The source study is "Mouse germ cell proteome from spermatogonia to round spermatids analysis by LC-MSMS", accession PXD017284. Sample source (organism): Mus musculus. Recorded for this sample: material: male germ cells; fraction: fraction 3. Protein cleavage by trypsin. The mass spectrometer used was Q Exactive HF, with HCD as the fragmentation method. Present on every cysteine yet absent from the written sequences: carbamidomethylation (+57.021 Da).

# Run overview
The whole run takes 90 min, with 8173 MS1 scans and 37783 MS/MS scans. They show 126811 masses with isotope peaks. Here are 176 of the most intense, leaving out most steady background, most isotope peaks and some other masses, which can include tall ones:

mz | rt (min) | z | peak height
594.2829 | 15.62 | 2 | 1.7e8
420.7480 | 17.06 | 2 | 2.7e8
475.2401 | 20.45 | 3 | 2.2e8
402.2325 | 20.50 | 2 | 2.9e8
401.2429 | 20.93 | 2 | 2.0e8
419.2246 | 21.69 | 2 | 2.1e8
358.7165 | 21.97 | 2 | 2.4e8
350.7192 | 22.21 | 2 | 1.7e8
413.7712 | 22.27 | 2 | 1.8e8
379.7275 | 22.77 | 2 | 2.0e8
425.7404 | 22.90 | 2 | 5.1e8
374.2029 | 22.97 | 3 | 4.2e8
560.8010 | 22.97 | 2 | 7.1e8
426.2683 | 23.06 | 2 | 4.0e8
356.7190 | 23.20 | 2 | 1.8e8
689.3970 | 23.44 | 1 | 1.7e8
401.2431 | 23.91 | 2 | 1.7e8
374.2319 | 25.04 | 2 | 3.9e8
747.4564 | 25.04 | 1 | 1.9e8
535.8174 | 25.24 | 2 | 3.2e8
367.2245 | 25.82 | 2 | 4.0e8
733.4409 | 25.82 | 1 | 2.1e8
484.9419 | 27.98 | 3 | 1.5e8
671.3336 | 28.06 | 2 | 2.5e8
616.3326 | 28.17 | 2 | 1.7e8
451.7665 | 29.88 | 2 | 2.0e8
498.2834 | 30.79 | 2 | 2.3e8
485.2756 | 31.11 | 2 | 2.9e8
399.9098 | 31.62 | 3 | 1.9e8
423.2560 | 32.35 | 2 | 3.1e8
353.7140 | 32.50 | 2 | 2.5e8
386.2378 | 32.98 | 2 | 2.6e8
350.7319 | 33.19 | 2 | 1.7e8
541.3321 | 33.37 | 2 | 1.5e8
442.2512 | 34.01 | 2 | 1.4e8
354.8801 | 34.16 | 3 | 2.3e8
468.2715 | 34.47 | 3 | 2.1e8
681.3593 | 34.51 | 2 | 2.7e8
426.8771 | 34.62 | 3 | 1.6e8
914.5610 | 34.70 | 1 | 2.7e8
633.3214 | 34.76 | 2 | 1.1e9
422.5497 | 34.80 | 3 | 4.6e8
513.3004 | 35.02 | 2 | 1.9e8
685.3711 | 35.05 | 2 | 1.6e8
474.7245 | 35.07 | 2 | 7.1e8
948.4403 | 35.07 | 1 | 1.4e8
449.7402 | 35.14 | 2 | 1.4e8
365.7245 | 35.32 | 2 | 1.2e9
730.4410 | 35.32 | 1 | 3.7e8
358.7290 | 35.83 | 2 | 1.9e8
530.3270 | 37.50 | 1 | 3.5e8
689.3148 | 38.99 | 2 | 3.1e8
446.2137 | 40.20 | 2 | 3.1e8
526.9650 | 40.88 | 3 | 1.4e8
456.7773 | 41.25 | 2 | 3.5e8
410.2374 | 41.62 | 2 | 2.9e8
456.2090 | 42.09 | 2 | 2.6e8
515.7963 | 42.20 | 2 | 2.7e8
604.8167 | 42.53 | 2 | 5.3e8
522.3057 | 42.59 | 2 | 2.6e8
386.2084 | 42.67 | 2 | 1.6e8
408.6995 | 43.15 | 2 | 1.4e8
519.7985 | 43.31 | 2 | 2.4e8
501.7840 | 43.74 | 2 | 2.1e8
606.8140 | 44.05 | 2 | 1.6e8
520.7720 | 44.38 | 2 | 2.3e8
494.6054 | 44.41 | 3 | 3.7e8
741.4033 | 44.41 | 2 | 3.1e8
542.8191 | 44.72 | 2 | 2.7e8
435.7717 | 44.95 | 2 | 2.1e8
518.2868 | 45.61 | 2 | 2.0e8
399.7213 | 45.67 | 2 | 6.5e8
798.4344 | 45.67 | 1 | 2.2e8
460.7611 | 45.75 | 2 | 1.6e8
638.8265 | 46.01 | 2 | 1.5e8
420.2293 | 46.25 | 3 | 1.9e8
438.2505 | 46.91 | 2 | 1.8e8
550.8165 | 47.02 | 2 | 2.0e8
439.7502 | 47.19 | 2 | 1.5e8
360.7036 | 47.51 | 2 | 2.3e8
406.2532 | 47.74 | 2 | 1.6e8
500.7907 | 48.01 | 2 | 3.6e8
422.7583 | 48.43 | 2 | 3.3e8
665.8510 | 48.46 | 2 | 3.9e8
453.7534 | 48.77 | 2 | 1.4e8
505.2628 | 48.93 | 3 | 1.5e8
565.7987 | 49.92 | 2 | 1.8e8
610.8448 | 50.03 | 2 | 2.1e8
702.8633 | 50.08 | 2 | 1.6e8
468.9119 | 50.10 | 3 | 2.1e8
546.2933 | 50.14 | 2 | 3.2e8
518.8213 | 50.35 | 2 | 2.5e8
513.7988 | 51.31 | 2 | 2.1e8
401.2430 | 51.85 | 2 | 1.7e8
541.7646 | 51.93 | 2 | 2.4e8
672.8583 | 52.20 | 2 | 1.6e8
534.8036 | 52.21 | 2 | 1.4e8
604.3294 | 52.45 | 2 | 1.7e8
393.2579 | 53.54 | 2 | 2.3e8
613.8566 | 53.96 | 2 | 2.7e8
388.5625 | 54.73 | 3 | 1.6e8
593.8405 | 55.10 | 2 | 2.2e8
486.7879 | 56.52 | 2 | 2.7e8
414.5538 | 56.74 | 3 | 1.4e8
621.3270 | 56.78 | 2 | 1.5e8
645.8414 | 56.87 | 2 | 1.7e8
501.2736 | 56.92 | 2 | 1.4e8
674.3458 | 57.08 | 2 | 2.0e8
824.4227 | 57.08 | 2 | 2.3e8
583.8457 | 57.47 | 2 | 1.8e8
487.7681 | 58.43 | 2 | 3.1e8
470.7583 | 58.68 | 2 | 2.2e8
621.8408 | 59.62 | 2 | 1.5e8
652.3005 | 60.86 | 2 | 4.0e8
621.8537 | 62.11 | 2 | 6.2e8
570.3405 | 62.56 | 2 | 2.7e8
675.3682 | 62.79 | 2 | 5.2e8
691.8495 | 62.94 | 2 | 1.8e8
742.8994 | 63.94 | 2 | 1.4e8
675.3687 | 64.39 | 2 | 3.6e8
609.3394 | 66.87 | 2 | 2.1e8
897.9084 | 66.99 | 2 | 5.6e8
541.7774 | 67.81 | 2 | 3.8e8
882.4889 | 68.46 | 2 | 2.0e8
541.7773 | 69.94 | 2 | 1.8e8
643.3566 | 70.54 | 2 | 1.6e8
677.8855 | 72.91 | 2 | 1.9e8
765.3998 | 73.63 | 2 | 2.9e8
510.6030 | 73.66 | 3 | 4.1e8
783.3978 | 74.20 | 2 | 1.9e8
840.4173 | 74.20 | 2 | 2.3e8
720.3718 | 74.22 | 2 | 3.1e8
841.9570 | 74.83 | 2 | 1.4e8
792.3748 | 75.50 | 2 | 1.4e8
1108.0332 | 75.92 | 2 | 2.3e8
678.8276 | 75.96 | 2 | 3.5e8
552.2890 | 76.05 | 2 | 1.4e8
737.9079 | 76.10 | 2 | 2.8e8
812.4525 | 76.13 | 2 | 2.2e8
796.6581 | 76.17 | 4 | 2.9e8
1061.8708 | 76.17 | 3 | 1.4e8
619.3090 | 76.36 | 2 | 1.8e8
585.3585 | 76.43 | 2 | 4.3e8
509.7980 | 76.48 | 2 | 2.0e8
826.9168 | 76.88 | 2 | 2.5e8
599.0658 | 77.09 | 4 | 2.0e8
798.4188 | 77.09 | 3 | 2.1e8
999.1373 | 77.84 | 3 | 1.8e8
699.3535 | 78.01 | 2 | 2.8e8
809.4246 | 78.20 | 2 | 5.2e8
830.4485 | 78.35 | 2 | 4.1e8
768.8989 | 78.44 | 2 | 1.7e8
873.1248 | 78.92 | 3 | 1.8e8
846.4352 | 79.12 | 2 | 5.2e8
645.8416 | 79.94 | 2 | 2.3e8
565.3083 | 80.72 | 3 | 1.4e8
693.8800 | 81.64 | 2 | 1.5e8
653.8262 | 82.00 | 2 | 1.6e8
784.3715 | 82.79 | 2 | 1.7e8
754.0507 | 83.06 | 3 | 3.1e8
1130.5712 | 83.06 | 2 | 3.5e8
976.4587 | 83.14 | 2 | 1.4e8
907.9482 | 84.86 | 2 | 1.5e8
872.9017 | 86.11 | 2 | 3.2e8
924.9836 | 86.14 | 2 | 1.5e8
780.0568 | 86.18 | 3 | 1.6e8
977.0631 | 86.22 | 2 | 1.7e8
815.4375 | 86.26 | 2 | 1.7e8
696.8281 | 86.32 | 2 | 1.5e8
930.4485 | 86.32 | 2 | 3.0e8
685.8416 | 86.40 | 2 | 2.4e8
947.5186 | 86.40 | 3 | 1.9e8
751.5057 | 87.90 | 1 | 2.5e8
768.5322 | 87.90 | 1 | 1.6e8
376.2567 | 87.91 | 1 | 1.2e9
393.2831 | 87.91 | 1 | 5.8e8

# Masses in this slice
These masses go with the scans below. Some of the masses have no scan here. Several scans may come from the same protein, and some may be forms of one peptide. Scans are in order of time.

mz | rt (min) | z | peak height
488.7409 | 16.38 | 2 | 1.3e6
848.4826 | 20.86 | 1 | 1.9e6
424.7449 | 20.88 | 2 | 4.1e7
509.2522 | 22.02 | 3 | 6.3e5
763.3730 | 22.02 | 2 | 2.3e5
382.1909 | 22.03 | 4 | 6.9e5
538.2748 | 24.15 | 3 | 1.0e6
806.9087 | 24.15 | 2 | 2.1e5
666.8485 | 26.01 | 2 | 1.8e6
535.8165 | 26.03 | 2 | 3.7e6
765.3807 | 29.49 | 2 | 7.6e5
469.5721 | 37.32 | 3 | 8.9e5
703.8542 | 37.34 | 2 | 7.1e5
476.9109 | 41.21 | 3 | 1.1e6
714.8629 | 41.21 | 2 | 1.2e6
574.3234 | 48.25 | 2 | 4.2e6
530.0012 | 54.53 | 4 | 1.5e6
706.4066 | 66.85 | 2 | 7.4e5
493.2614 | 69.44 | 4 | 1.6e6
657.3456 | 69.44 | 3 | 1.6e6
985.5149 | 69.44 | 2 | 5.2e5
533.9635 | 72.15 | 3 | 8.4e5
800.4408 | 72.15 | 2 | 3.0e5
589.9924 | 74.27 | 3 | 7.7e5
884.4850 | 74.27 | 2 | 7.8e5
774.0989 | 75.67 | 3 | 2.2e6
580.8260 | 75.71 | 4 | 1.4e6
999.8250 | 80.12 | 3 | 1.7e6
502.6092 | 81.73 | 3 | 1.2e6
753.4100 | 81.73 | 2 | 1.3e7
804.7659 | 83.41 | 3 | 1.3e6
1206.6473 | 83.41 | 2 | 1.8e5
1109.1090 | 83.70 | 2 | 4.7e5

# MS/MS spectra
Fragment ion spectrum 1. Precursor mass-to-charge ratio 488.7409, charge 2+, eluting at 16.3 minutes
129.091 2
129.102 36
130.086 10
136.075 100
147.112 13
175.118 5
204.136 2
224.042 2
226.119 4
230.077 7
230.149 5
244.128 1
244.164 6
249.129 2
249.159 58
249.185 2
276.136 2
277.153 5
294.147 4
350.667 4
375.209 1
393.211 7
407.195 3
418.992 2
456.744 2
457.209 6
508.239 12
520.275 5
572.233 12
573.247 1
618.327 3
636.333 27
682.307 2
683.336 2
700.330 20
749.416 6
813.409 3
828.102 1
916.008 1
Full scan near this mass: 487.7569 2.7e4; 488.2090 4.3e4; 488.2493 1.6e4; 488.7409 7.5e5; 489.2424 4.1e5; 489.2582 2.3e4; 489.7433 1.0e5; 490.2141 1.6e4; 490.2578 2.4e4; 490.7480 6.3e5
Ions assigned:
147.112: y1 +K
294.147: y2 +M[Oxidation]
457.209: y3 +Y
572.233: y4 +D
700.330: y5 +K
350.667: y5 2+
813.409: y6 +I
277.153: b2 +YI
520.275: b4 +KD
683.336: b5 +Y
129.102: y1-H2O
130.086: y1-NH3
230.149: y2-CH4SO
276.136: y2-H2O
393.211: y3-CH4SO
508.239: y4-CH4SO
636.333: y5-CH4SO
749.416: y6-CH4SO
249.159: a2
456.744: precursor-CH4SO 2+
244.128: int KD
136.075: imm. Y
First choice: YIKDYM[Oxidation]K
Match probability: 0.99
Source protein: Translationally-controlled tumor protein (Tpt1, P63028)

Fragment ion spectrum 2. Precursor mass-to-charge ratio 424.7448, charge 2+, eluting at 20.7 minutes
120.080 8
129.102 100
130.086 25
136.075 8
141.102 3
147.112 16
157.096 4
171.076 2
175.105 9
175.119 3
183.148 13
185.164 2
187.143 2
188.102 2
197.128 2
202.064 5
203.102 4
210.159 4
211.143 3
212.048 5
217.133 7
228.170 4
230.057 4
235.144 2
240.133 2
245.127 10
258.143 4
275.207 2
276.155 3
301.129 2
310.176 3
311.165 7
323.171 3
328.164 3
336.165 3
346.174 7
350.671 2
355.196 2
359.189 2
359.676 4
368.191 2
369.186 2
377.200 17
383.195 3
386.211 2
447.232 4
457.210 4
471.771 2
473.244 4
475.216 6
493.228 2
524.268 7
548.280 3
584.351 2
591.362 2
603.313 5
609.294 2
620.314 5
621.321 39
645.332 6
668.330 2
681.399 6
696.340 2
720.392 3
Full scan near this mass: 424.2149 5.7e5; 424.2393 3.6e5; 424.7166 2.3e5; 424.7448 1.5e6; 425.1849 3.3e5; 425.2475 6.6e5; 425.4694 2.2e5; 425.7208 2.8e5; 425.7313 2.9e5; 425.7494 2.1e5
Ions assigned:
147.112: y1 +K
276.155: y2 +E
377.200: y3 +T
524.268: y4 +F
621.321: y5 +P
311.165: y5 2+
720.392: y6 +V
228.170: b2 +KV
129.102: y1-H2O
130.086: y1-NH3
258.143: y2-H2O
359.189: y3-H2O
603.313: y5-H2O
210.159: b2-H2O
211.143: b2-NH3
328.164: int PFT-H2O
346.174: int PFT
475.216: int PFTE
120.080: imm. F
First choice: KVPFTEK
Match probability: 0.99
Source protein: X-ray repair cross-complementing protein 6 (Xrcc6, P23475)

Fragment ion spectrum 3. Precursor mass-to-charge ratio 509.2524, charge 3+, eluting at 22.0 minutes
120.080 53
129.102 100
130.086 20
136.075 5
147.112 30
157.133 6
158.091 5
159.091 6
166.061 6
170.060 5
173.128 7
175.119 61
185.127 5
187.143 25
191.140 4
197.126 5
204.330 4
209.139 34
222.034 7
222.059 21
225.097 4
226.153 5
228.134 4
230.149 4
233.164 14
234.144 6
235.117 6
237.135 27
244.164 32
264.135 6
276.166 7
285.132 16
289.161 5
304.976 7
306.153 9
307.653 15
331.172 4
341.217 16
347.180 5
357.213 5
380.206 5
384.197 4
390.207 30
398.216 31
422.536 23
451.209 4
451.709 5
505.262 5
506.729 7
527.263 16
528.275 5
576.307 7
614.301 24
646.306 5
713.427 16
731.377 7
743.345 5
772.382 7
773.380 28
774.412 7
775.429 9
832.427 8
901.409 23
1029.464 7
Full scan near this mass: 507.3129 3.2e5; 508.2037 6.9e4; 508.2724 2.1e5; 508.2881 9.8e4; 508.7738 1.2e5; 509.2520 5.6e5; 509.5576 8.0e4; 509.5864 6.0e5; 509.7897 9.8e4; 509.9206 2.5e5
Ions assigned:
175.119: y1 +R
276.166: y2 +T
390.207: y3 +N
527.263: y4 +H
264.135: y4 2+
614.301: y5 +S
307.653: y5 2+
743.345: y6 +E
901.409: y8 +GT
451.209: y8 2+
1029.464: y9 +Q
422.536: y11 3+ +HV
398.216: b3 +LFH
158.091: y1-NH3
506.729: y9-NH3 2+
380.206: b3-H2O
233.164: a2
120.080: imm. F
451.709: y8 2+ M+1
First choice: LFHVQGTESHNTR
Match probability: 0.99
Source protein: Villin-like protein (Vill, Q91YD6)

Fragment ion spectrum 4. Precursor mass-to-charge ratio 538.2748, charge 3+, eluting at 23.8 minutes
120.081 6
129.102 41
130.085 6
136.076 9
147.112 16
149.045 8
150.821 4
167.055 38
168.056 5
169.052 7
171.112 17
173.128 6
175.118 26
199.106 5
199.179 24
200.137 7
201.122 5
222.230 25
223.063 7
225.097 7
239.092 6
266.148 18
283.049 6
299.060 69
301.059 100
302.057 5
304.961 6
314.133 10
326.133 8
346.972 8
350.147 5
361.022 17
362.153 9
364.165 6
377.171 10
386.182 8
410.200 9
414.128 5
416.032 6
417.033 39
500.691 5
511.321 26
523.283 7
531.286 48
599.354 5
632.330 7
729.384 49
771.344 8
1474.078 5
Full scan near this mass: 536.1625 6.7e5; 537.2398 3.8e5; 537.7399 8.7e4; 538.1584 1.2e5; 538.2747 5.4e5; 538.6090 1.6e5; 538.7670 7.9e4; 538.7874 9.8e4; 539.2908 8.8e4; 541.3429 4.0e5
Ions assigned:
175.118: y1 +R
531.286: y5
266.148: y5 2+
632.330: y6 +T
729.384: y7 +P
225.097: b2 +HS
362.153: b3 +H
771.344: b7
386.182: b7 2+
377.171: b7-H2O 2+
410.200: int PPTN
523.283: int PPTNL
First choice: HSHPPTNLPTPASTR
Match probability: 0.99
Source protein: Ligand dependent nuclear receptor corepressor (Lcor, A0A571BF12)

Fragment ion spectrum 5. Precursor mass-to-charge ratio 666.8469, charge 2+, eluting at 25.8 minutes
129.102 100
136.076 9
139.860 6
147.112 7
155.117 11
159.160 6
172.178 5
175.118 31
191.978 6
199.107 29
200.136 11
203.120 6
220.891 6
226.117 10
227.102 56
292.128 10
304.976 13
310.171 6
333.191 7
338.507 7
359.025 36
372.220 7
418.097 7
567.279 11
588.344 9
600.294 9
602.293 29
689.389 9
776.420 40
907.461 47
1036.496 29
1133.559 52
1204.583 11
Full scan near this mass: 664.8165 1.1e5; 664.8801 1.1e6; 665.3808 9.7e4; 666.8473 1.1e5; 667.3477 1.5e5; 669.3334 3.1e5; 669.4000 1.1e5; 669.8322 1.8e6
Ions assigned:
175.118: y1 +R
588.344: y5
689.389: y6 +T
776.420: y7 +S
907.461: y8 +M
1036.496: y9 +E
1133.559: y10 +P
567.279: y10 2+
1204.583: y11 +A
200.136: b2 +KA
First choice: KAPEMSTSVVQR
Match probability: 0.99
Source protein: Formin-binding protein 4 (Fnbp4, Q6ZQ03)

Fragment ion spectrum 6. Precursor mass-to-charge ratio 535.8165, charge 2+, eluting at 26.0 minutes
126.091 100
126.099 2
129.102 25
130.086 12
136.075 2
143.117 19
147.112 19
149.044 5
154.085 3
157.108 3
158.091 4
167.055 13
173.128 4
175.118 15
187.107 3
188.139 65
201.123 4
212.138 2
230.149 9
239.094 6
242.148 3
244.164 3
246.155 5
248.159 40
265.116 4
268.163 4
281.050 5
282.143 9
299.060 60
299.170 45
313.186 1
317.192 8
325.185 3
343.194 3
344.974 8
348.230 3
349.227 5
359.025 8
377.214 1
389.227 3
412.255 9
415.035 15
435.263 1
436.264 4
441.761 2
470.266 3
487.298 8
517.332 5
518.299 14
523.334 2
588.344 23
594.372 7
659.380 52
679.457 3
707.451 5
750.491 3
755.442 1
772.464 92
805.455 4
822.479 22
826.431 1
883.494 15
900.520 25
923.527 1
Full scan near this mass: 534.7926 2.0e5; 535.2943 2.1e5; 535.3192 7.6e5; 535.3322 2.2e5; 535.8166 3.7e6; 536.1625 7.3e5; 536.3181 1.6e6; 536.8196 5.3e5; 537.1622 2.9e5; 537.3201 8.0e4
Ions assigned: -
First choice: no peptide assigned

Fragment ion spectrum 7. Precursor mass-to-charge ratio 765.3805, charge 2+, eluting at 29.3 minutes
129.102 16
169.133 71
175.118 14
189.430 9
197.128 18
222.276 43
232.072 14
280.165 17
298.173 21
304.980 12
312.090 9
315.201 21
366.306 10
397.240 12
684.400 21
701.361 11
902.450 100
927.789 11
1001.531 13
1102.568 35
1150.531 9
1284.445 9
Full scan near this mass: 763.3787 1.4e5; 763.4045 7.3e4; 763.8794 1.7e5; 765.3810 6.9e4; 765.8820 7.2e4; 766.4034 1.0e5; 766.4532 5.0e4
Ions assigned:
315.201: y3 +PAK
902.450: y9
1001.531: y10 +V
1102.568: y11 +T
232.072: b2 +AC
129.102: y1-H2O
298.173: y3-NH3
169.133: int PV-CO
197.128: int PV
397.240: int PVTV
First choice: ACPVTVPSSQSTPAK
Match probability: 0.90
Source protein: Denticleless protein homolog (Dtl, Q3TLR7)

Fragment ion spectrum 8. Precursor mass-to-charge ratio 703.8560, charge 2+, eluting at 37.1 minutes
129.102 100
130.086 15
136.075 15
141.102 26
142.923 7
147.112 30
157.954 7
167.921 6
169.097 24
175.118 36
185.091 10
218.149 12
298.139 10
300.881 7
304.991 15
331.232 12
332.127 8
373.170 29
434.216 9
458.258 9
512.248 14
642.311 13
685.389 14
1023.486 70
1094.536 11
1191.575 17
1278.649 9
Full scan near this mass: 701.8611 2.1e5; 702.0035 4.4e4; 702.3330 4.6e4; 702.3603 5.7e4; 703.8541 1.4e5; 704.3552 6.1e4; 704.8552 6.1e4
Ions assigned:
175.118: y1 +R
434.216: y3 +MQ
1023.486: y8
512.248: y8 2+
1094.536: y9 +A
1191.575: y10 +P
136.075: imm. Y
First choice: KSPAPTYLDMQR
Match probability: 0.90
Source protein: Zinc finger protein 217 (Zfp217, Q3U0X6)

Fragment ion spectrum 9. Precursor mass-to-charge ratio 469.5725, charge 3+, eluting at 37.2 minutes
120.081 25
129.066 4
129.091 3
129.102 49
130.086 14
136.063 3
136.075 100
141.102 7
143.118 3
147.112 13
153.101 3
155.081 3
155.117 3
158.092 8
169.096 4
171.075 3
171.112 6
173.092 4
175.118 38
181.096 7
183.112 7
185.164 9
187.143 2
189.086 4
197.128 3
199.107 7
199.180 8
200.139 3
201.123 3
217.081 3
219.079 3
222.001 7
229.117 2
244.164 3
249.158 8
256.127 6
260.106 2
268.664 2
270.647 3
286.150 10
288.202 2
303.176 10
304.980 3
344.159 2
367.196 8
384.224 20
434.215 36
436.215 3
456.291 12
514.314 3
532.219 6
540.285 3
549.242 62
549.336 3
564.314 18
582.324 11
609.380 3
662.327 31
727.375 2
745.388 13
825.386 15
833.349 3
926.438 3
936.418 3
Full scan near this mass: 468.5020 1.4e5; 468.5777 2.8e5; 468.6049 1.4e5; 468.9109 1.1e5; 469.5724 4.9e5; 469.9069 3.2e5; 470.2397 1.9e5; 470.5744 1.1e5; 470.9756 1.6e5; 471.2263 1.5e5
Ions assigned:
175.118: y1 +R
303.176: y2 +Q
434.215: y3 +M
549.242: y4 +D
662.327: y5 +L
825.386: y6 +Y
926.438: y7 +T
384.224: b4
582.324: b6 +PT
745.388: b7 +Y
158.092: y1-NH3
286.150: y2-NH3
532.219: y4-NH3
199.107: b2-NH3
367.196: b4-NH3
564.314: b6-H2O
727.375: b7-H2O
141.102: int PA-CO
169.096: int PA
201.123: int LD-CO
229.117: int LD
256.127: int SPA
260.106: int MQ
136.075: imm. Y
First choice: KSPAPTYLDMQR
Match probability: 0.99
Source protein: Zinc finger protein 217 (Zfp217, Q3U0X6)

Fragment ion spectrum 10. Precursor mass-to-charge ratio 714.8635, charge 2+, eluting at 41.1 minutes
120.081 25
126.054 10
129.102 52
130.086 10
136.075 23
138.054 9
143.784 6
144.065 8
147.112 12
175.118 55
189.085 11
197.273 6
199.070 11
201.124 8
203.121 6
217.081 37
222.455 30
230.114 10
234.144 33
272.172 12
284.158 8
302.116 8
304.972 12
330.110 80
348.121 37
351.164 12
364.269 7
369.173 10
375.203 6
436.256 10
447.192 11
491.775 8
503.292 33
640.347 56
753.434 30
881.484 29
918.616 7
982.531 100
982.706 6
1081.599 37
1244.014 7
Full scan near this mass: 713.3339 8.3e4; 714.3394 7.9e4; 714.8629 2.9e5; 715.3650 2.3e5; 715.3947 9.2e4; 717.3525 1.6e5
Ions assigned:
175.118: y1 +R
503.292: y4 +SQI
640.347: y5 +H
753.434: y6 +L
881.484: y7 +Q
982.531: y8 +T
491.775: y8 2+
1081.599: y9 +V
217.081: b2 +DT
348.121: b3 +M
447.192: b4 +V
199.070: b2-H2O
330.110: b3-H2O
189.085: a2
201.124: int VT
230.114: int TQ
First choice: DTMVTQLHSQIR
Match probability: 0.99
Source protein: Hamartin (Tsc1, Q9EP53)

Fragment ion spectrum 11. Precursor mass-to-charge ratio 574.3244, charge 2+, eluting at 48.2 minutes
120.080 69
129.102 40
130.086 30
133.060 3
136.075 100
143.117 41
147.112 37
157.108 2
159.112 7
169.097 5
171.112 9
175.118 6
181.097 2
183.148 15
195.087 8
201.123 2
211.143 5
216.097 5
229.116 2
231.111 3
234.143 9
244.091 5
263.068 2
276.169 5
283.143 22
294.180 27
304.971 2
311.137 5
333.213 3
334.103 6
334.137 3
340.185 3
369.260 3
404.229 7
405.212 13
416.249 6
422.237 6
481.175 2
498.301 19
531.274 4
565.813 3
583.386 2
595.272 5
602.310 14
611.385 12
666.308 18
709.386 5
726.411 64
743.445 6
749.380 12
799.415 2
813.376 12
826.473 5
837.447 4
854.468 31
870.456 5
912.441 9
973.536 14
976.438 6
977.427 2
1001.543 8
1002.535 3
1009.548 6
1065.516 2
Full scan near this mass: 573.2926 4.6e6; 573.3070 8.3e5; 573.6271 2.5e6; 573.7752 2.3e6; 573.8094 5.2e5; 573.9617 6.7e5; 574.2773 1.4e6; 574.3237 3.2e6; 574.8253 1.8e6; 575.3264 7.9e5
Ions assigned:
147.112: y1 +K
294.180: y2 +F
422.237: y3 +Q
369.260: b3 +RVL
498.301: b4 +E
611.385: b5 +L
726.411: b6 +D
854.468: b7 +Q
1001.543: b8 +F
129.102: y1-H2O
130.086: y1-NH3
276.169: y2-H2O
404.229: y3-H2O
405.212: y3-NH3
973.536: y8-H2O
709.386: b6-NH3
837.447: b7-NH3
583.386: a5
826.473: a7
565.813: precursor-NH3 2+
201.123: int LD-CO
216.097: int DQ-CO
229.116: int LD
244.091: int DQ
120.080: imm. F
First choice: RVLELDQFK
Match probability: 0.99
Source protein: X-ray repair cross-complementing protein 6 (Xrcc6, P23475)
Probable second peptide in the scan: GIYFADM[Oxidation]VSK, charge 2, m/z 573.78; its peaks: b2 171.112, y2 234.143, y3 333.213, y5 595.272, y6 666.308, y7 813.376, y8 976.438

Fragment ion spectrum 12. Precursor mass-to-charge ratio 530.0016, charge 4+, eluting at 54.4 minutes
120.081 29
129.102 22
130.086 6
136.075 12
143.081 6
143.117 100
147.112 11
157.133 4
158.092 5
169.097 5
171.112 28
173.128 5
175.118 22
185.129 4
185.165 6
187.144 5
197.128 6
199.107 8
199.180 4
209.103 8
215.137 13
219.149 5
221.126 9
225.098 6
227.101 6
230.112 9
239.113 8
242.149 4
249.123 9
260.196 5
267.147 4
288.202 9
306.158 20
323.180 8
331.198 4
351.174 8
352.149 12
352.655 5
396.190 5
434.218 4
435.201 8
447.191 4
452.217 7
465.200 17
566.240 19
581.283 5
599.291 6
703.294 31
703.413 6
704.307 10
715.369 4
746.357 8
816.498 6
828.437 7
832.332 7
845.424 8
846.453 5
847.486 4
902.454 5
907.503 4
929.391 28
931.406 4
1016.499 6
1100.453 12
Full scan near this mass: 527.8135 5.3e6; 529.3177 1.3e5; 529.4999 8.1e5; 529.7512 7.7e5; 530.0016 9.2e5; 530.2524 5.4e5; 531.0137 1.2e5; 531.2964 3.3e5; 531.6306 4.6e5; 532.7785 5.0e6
Ions assigned: -
First choice: unknown

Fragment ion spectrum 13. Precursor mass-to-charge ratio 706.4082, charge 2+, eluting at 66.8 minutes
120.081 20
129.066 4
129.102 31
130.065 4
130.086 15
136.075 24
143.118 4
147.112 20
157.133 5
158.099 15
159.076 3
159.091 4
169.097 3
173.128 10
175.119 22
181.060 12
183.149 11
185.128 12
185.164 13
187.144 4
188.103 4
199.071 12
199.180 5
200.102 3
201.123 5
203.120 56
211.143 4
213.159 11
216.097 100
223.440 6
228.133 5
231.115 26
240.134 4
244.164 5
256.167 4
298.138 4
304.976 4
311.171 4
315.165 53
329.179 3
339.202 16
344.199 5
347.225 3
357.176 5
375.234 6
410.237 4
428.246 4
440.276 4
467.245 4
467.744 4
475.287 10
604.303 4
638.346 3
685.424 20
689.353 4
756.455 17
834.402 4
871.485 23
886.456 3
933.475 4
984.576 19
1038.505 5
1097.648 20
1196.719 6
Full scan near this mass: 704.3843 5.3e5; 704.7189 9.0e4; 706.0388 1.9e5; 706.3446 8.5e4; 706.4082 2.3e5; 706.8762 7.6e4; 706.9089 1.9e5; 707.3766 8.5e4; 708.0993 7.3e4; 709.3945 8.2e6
Ions assigned:
147.112: y1 +K
347.225: y3 +LS
475.287: y4 +Q
685.424: y6 +PI
756.455: y7 +A
871.485: y8 +D
984.576: y9 +L
1097.648: y10 +L
1196.719: y11 +V
216.097: b2 +SQ
315.165: b3 +V
428.246: b4 +L
129.102: y1-H2O
130.086: y1-NH3
199.071: b2-NH3
298.138: b3-NH3
410.237: b4-H2O
638.346: b6-H2O
188.103: a2
169.097: int AP
173.128: int LS-CO
183.149: int PI-CO
185.164: int VL-CO
201.123: int LS
211.143: int PI
213.159: int VL
228.133: int QV
311.171: int QLS-H2O
329.179: int QLS
339.202: int PIQ
First choice: SQVLLDAPIQLSK
Match probability: 0.99
Source protein: ATP-binding cassette sub-family F member 3 (Abcf3, Q8K268)

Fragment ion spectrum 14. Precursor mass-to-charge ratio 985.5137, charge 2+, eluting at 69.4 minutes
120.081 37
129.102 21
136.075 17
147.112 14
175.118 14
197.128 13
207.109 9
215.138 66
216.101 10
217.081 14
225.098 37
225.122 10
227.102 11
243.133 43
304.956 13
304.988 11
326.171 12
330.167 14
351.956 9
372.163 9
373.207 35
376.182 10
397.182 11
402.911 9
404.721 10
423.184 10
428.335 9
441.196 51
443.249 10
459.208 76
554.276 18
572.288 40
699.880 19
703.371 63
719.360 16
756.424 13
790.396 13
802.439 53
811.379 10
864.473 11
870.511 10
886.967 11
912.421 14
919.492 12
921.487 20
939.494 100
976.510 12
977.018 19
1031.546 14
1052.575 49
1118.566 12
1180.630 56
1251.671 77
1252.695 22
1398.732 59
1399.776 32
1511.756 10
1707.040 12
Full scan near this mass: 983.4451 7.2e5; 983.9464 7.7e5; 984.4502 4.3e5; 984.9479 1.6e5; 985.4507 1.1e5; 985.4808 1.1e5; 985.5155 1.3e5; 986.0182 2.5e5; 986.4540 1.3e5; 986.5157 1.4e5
Ions assigned:
147.112: y1 +K
373.207: y3 +PE
703.371: y6 +SSR
802.439: y7 +V
939.494: y8 +H
1052.575: y9 +L
1180.630: y10 +Q
1251.671: y11 +A
1398.732: y12 +F
699.880: y12 2+
756.424: y13 2+ +L
864.473: y15 2+ +TD
243.133: b2 +EI
459.208: b4 +TD
572.288: b5 +L
719.360: b6 +F
790.396: b7 +A
1031.546: b9 +QL
129.102: y1-H2O
921.487: y8-H2O
225.122: b2-H2O
326.171: b3-H2O
441.196: b4-H2O
554.276: b5-H2O
215.138: a2
976.510: precursor-H2O 2+
977.018: precursor-NH3 2+
217.081: int TD
227.102: int PE
330.167: int ITD
443.249: int ITDL
120.081: imm. F
First choice: EITDLFAQLHVSSRPEK
Match probability: 0.99
Source protein: Protein FAM114A2 (Fam114a2, Q8VE88)

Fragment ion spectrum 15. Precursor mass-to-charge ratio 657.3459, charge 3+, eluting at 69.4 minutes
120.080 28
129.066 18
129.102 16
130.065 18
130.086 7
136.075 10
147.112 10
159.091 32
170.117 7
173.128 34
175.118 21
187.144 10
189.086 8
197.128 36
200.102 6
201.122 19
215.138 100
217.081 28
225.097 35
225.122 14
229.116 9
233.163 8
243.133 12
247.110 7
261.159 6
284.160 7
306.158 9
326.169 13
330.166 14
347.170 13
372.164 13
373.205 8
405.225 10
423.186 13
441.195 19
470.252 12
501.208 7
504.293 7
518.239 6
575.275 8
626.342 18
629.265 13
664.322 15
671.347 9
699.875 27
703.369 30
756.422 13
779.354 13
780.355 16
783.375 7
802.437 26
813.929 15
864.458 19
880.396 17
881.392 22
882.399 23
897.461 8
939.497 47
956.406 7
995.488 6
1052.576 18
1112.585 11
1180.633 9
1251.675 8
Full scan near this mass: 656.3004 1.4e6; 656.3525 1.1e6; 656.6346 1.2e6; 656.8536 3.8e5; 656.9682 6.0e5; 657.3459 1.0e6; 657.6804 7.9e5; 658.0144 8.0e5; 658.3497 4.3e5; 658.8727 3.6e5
The same neutral mass as scan 14, in a different charge state and at about the same time. Recurring here: that scan's y7, y8, y9, y10, y11, y12 2+, y13 2+ and y15 2+.
Ions assigned:
147.112: y1 +K
373.205: y3 +PE
703.369: y6 +SSR
802.437: y7 +V
939.497: y8 +H
470.252: y8 2+
1052.576: y9 +L
1180.633: y10 +Q
1251.675: y11 +A
626.342: y11 2+
699.875: y12 2+ +F
756.422: y13 2+ +L
813.929: y14 2+ +D
864.458: y15 2+ +T
243.133: b2 +EI
129.102: y1-H2O
130.086: y1-NH3
130.065: y2-NH3 2+
225.122: b2-H2O
326.169: b3-H2O
441.195: b4-H2O
215.138: a2
189.086: int TD-CO
200.102: int AQ
201.122: int DL-CO
217.081: int TD
229.116: int DL
233.163: int LF-CO
261.159: int LF
330.166: int ITD
347.170: int FAQ
120.080: imm. F
First choice: EITDLFAQLHVSSRPEK
Match probability: 0.99
Source protein: Protein FAM114A2 (Fam114a2, Q8VE88)
Probable second peptide in the scan: SHFEQWGTLTDCVVMR, charge 3, m/z 655.97; its peaks: y1 175.118, b2 225.097, y2 306.158, b3 372.164, y3 405.225, b4 501.208, y4 504.293, b5 629.265, y5 664.322, y6 779.354, y7 880.396

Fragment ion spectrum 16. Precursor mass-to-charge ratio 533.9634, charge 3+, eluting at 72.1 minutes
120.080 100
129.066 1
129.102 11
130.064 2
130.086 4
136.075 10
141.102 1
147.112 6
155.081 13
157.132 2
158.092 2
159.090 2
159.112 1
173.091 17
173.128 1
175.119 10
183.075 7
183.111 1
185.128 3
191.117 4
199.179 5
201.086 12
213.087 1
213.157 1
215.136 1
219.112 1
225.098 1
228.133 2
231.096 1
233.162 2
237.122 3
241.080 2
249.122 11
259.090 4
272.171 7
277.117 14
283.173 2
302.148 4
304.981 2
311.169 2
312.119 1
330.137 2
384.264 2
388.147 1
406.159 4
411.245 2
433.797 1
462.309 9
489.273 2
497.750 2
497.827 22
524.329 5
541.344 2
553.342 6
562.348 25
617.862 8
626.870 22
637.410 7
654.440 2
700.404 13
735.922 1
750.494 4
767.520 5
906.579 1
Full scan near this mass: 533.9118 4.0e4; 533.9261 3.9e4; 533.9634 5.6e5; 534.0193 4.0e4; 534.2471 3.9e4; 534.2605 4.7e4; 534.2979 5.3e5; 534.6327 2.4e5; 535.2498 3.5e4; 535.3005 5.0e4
Ions assigned:
175.119: y1 +R
272.171: y2 +P
654.440: y5 +LLR
767.520: y6 +L
384.264: y6 2+
433.797: y7 2+ +V
462.309: y8 2+ +G
497.827: y9 2+ +A
562.348: y10 2+ +E
626.870: y11 2+ +E
700.404: y12 2+ +F
735.922: y13 2+ +A
201.086: b2 +EA
158.092: y1-NH3
411.245: y3-NH3
524.329: y4-NH3
637.410: y5-NH3
750.494: y6-NH3
906.579: y8-NH3
553.342: y10-H2O 2+
617.862: y11-H2O 2+
183.075: b2-H2O
173.091: a2
129.066: int AG
191.117: int AF-CO
213.157: int VL
219.112: int AF
228.133: int AGV
231.096: int EE-CO
241.080: int EE-H2O
249.122: int FE-CO
259.090: int EE
277.117: int FE
388.147: int FEE-H2O
406.159: int FEE
120.080: imm. F
First choice: EAFEEAGVLLLRPR
Match probability: 0.99
Source protein: Acyl-coenzyme A diphosphatase NUDT19 (Nudt19, P11930)

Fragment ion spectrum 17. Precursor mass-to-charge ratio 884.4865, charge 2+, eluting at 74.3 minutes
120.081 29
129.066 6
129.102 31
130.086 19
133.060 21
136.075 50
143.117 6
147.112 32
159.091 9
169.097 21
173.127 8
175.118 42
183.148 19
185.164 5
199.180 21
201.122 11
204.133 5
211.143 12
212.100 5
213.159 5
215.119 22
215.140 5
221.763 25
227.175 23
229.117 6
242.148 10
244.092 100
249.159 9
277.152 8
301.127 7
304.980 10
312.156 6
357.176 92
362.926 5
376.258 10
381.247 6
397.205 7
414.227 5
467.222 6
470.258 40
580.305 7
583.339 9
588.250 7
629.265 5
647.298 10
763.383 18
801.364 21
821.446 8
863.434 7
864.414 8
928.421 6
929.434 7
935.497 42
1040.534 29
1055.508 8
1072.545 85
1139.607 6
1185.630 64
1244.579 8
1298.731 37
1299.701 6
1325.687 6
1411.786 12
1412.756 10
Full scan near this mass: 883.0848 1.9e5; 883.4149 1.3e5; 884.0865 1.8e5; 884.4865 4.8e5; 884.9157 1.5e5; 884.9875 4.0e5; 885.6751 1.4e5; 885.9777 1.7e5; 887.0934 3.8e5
Ions assigned:
175.118: y1 +R
467.222: y3 +YE
580.305: y4 +L
821.446: y6 +QL
935.497: y7 +N
1072.545: y8 +H
1185.630: y9 +L
1411.786: y11 +LL
244.092: b2 +DQ
357.176: b3 +L
470.258: b4 +L
583.339: b5 +L
199.180: int LL-CO
227.175: int LL
242.148: int QL
249.159: int LY-CO
277.152: int LY
136.075: imm. Y
First choice: DQLLLLHNQLLYER
Match probability: 0.99
Source protein: Hamartin (Tsc1, Q9EP53)

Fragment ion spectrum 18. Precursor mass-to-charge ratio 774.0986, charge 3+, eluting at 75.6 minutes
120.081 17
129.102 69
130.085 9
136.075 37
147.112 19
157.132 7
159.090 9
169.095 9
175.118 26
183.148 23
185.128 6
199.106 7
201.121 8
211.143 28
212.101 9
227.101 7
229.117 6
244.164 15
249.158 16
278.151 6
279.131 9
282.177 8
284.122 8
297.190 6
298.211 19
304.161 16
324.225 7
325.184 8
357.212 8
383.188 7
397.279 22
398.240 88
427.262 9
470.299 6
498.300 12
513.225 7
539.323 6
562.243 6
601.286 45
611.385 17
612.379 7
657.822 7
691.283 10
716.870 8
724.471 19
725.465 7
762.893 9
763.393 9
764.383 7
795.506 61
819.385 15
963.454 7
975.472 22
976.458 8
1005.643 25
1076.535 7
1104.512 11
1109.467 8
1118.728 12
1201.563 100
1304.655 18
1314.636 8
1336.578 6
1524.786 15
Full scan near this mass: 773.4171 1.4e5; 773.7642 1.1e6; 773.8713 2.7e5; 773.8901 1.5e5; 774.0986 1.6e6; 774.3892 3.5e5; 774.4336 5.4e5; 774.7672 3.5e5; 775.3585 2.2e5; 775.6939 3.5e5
Ions assigned:
175.118: y1 +R
304.161: y2 +E
562.243: y4 +EE
691.283: y5 +E
819.385: y6 +K
975.472: y8 +GV
1104.512: y9 +E
1201.563: y10 +P
601.286: y10 2+
1314.636: y11 +L
657.822: y11 2+
1524.786: y13 +PL
762.893: y13 2+
427.262: b5
498.300: b6 +A
611.385: b7 +L
724.471: b8 +L
795.506: b9 +A
1005.643: b11 +PL
1118.728: b12 +L
169.095: b2-NH3
297.190: b7-H2O 2+
157.132: int AL-CO
183.148: int PL-CO
185.128: int AL
199.106: int PE-CO
211.143: int PL
227.101: int PE
282.177: int LAP
284.122: int PEG
298.211: int ALL
324.225: int PLL
357.212: int VKE
383.188: int PEGV
763.393: y13 2+ M+1
First choice: KGVAAALLAPLLPEGVKEEEER as its M+1 isotope
Match probability: 0.99
Source protein: Formin-binding protein 4 (Fnbp4, Q6ZQ03)

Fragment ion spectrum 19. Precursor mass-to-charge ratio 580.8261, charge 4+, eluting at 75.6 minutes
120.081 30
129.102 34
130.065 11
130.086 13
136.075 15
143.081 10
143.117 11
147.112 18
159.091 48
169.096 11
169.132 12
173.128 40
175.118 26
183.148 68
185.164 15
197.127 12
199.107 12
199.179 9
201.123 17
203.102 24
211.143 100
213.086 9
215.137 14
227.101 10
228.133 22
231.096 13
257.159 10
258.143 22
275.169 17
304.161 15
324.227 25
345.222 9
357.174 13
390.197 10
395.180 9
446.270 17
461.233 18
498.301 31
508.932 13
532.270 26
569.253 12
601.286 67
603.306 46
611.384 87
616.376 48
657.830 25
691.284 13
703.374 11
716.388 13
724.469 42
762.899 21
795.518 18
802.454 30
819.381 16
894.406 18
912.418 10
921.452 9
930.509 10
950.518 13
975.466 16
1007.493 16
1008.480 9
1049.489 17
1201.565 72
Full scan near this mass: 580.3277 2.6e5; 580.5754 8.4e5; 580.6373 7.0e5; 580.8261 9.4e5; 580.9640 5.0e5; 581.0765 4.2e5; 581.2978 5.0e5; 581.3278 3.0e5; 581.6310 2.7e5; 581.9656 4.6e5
Ions assigned:
175.118: y1 +R
304.161: y2 +E
691.284: y5 +EEE
819.381: y6 +K
975.466: y8 +GV
1201.565: y10 +PE
601.286: y10 2+
657.830: y11 2+ +L
762.899: y13 2+ +PL
508.932: y13 3+
498.301: b6
611.384: b7 +L
724.469: b8 +L
169.096: b2-NH3
228.133: int GVA
324.227: int PLL
First choice: KGVAAALLAPLLPEGVKEEEER as its M+1 isotope
Match probability: 0.99
Source protein: Formin-binding protein 4 (Fnbp4, Q6ZQ03)

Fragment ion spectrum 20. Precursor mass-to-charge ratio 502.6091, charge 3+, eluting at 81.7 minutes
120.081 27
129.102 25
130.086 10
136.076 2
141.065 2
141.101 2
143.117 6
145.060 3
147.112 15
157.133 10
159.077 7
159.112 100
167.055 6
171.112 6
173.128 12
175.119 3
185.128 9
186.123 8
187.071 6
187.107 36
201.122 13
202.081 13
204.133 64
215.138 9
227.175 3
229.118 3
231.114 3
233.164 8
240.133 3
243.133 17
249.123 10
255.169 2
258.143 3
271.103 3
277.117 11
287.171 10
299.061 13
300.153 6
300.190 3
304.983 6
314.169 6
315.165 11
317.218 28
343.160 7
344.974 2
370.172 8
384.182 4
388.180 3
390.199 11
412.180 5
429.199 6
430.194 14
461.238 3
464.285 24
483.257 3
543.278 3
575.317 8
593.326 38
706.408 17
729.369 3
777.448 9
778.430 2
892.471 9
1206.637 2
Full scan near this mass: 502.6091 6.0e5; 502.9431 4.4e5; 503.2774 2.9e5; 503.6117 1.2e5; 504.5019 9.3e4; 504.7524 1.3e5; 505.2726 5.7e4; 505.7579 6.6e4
Ions assigned:
147.112: y1 +K
204.133: y2 +G
317.218: y3 +I
159.112: y3 2+
464.285: y4 +F
593.326: y5 +E
706.408: y6 +L
777.448: y7 +A
892.471: y8 +D
1206.637: y12
187.107: b2 +SV
300.190: b3 +I
729.369: b8
129.102: y1-H2O
130.086: y1-NH3
186.123: y2-H2O
575.317: y5-H2O
483.257: b6-H2O
143.117: int GL-CO
145.060: int SG
157.133: int AL-CO
159.077: int DA-CO
171.112: int GL
173.128: int IS-CO
185.128: int AL
187.071: int DA
201.122: int IS
202.081: int SGG
215.138: int LE-CO
229.118: int LD
240.133: int ISG-H2O
243.133: int LE
249.123: int EF-CO
258.143: int ISG
277.117: int EF
300.153: int LDA
314.169: int ALE
315.165: int ISGG
343.160: int GGLD
390.199: int LEF
429.199: int DALE
461.238: int ALEF
120.081: imm. F
First choice: SVISGGLDALEFIGK
Match probability: 0.99
Source protein: Protein FAM114A2 (Fam114a2, Q8VE88)

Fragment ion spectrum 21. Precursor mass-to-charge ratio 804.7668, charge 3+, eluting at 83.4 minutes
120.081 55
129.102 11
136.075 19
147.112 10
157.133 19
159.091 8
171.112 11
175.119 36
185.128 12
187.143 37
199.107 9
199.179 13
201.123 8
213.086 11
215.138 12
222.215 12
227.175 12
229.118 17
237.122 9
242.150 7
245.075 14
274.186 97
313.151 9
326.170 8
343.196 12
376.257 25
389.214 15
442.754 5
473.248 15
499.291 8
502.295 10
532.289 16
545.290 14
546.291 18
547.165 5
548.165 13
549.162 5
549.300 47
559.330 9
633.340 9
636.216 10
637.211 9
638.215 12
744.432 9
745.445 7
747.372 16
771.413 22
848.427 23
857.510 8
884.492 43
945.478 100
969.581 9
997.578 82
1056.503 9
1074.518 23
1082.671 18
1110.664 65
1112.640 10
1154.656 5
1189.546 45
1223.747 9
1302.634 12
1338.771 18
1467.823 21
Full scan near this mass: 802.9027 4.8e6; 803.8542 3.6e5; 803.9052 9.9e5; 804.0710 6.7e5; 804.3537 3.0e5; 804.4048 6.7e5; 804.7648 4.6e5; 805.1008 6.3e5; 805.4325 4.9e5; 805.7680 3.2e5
Ions assigned:
175.119: y1 +R
274.186: y2 +V
389.214: y3 +D
502.295: y4 +L
633.340: y5 +M
747.372: y6 +N
848.427: y7 +T
945.478: y8 +P
473.248: y8 2+
1074.518: y9 +E
1189.546: y10 +D
1302.634: y11 +L
185.128: b2 +AL
559.330: b5 +FAR
771.413: b7 +PD
884.492: b8 +L
442.754: b8 2+
997.578: b9 +L
499.291: b9 2+
1110.664: b10 +L
1223.747: b11 +L
1338.771: b12 +D
1467.823: b13 +E
1056.503: y9-H2O
157.133: a2
969.581: a9
1082.671: a10
171.112: int PT-CO
199.107: int PT
199.179: int LL-CO
201.123: int DL-CO
213.086: int PD
227.175: int LL
229.118: int DL
245.075: int DE
313.151: int PTN
326.170: int PDL
120.081: imm. F
First choice: ALFARPDLLLLDEPTNMLDVR
Match probability: 0.99
Source protein: ATP-binding cassette sub-family F member 3 (Abcf3, Q8K268)

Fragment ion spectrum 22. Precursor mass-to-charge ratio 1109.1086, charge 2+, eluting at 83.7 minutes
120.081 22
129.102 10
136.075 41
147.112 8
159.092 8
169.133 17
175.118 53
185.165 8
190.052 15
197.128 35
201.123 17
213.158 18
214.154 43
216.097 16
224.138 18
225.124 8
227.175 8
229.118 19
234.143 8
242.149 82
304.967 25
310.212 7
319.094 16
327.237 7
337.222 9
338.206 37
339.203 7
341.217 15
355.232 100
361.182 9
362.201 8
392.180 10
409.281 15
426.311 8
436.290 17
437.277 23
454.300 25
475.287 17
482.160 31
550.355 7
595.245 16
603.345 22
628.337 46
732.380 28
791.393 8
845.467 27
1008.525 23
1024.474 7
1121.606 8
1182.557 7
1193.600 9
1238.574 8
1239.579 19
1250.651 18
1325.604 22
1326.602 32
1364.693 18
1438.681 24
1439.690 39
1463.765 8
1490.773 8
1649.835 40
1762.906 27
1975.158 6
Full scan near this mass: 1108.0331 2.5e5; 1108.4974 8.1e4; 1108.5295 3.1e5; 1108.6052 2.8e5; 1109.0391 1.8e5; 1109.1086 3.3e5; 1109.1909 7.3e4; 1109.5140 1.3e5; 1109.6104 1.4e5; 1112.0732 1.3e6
Ions assigned:
147.112: y1 +K
234.143: y2 +S
362.201: y3 +Q
475.287: y4 +L
603.345: y5 +Q
732.380: y6 +E
845.467: y7 +L
1008.525: y8 +Y
1121.606: y9 +L
1250.651: y10 +E
1364.693: y11 +N
1463.765: y12 +V
1649.835: y14 +GE
1762.906: y15 +L
242.149: b2 +QL
355.232: b3 +L
454.300: b4 +V
129.102: y1-H2O
224.138: b2-H2O
225.124: b2-NH3
337.222: b3-H2O
338.206: b3-NH3
436.290: b4-H2O
437.277: b4-NH3
550.355: b5-NH3
214.154: a2
327.237: a3
185.165: int LV-CO
201.123: int EV-CO
213.158: int LV
216.097: int QS
227.175: int LL
229.118: int EV
136.075: imm. Y
First choice: QLLVLGEVNELYLEQLQSK as its M+1 isotope
Match probability: 0.99
Source protein: Hamartin (Tsc1, Q9EP53)

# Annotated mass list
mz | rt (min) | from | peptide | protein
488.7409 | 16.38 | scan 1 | YIKDYM[Oxidation]K | Tpt1
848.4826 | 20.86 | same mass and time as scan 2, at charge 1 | KVPFTEK | Xrcc6
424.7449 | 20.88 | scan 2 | KVPFTEK | Xrcc6
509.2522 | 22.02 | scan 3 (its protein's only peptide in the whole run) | LFHVQGTESHNTR | Vill (rests on one peptide)
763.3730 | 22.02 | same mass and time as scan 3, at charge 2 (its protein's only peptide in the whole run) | LFHVQGTESHNTR | Vill (rests on one peptide)
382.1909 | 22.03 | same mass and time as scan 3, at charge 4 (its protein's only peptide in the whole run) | LFHVQGTESHNTR | Vill (rests on one peptide)
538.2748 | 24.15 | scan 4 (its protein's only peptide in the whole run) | HSHPPTNLPTPASTR | Lcor (rests on one peptide)
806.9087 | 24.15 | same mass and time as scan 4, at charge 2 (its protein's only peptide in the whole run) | HSHPPTNLPTPASTR | Lcor (rests on one peptide)
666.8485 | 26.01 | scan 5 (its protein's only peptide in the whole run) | KAPEMSTSVVQR | Fnbp4 (rests on one peptide)
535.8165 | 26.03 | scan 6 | not assigned | -
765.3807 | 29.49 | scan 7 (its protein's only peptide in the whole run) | ACPVTVPSSQSTPAK | Dtl (rests on one peptide)
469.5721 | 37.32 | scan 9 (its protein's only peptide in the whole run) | KSPAPTYLDMQR | Zfp217 (rests on one peptide)
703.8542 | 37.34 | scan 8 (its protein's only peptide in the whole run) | KSPAPTYLDMQR | Zfp217 (rests on one peptide)
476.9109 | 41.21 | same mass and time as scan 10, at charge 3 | DTMVTQLHSQIR | Tsc1
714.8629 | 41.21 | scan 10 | DTMVTQLHSQIR | Tsc1
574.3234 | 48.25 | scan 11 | RVLELDQFK | Xrcc6
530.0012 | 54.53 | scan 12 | not assigned | -
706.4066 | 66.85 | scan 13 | SQVLLDAPIQLSK | Abcf3
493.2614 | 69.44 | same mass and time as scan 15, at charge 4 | EITDLFAQLHVSSRPEK | Fam114a2
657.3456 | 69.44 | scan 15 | EITDLFAQLHVSSRPEK | Fam114a2
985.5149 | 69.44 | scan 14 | EITDLFAQLHVSSRPEK | Fam114a2
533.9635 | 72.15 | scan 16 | EAFEEAGVLLLRPR | Nudt19
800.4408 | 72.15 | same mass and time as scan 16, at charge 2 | EAFEEAGVLLLRPR | Nudt19
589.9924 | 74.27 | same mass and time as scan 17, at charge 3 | DQLLLLHNQLLYER | Tsc1
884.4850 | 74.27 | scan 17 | DQLLLLHNQLLYER | Tsc1
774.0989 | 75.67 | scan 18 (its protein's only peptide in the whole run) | KGVAAALLAPLLPEGVKEEEER as its M+1 isotope | Fnbp4 (rests on one peptide)
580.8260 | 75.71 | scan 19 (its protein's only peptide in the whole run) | KGVAAALLAPLLPEGVKEEEER as its M+1 isotope | Fnbp4 (rests on one peptide)
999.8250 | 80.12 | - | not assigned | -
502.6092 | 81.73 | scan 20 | SVISGGLDALEFIGK | Fam114a2
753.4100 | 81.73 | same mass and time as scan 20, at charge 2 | SVISGGLDALEFIGK | Fam114a2
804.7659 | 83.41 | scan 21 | ALFARPDLLLLDEPTNMLDVR | Abcf3
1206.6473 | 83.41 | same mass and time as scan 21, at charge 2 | ALFARPDLLLLDEPTNMLDVR | Abcf3
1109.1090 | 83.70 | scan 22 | QLLVLGEVNELYLEQLQSK as its M+1 isotope | Tsc1

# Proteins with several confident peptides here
- Scans 2 and 11: 2 peptides of X-ray repair cross-complementing protein 6 (Xrcc6, P23475). These scans cover residues 113-121 and 443-449 of its 608 residues.
- Scans 5, 18 and 19: 2 peptides of Formin-binding protein 4 (Fnbp4, Q6ZQ03). These scans cover residues 323-344 and 801-812 of its 1031 residues.
- Scans 10, 17 and 22: 3 peptides of Hamartin (Tsc1, Q9EP53). These scans cover residues 690-703, 766-777 and 848-866 of its 1161 residues.
- Scans 13 and 21: 2 peptides of ATP-binding cassette sub-family F member 3 (Abcf3, Q8K268). These scans cover residues 83-95 and 341-361 of its 709 residues.
- Scans 14, 15 and 20: 2 peptides of Protein FAM114A2 (Fam114a2, Q8VE88). These scans cover residues 164-178 and 308-324 of its 497 residues.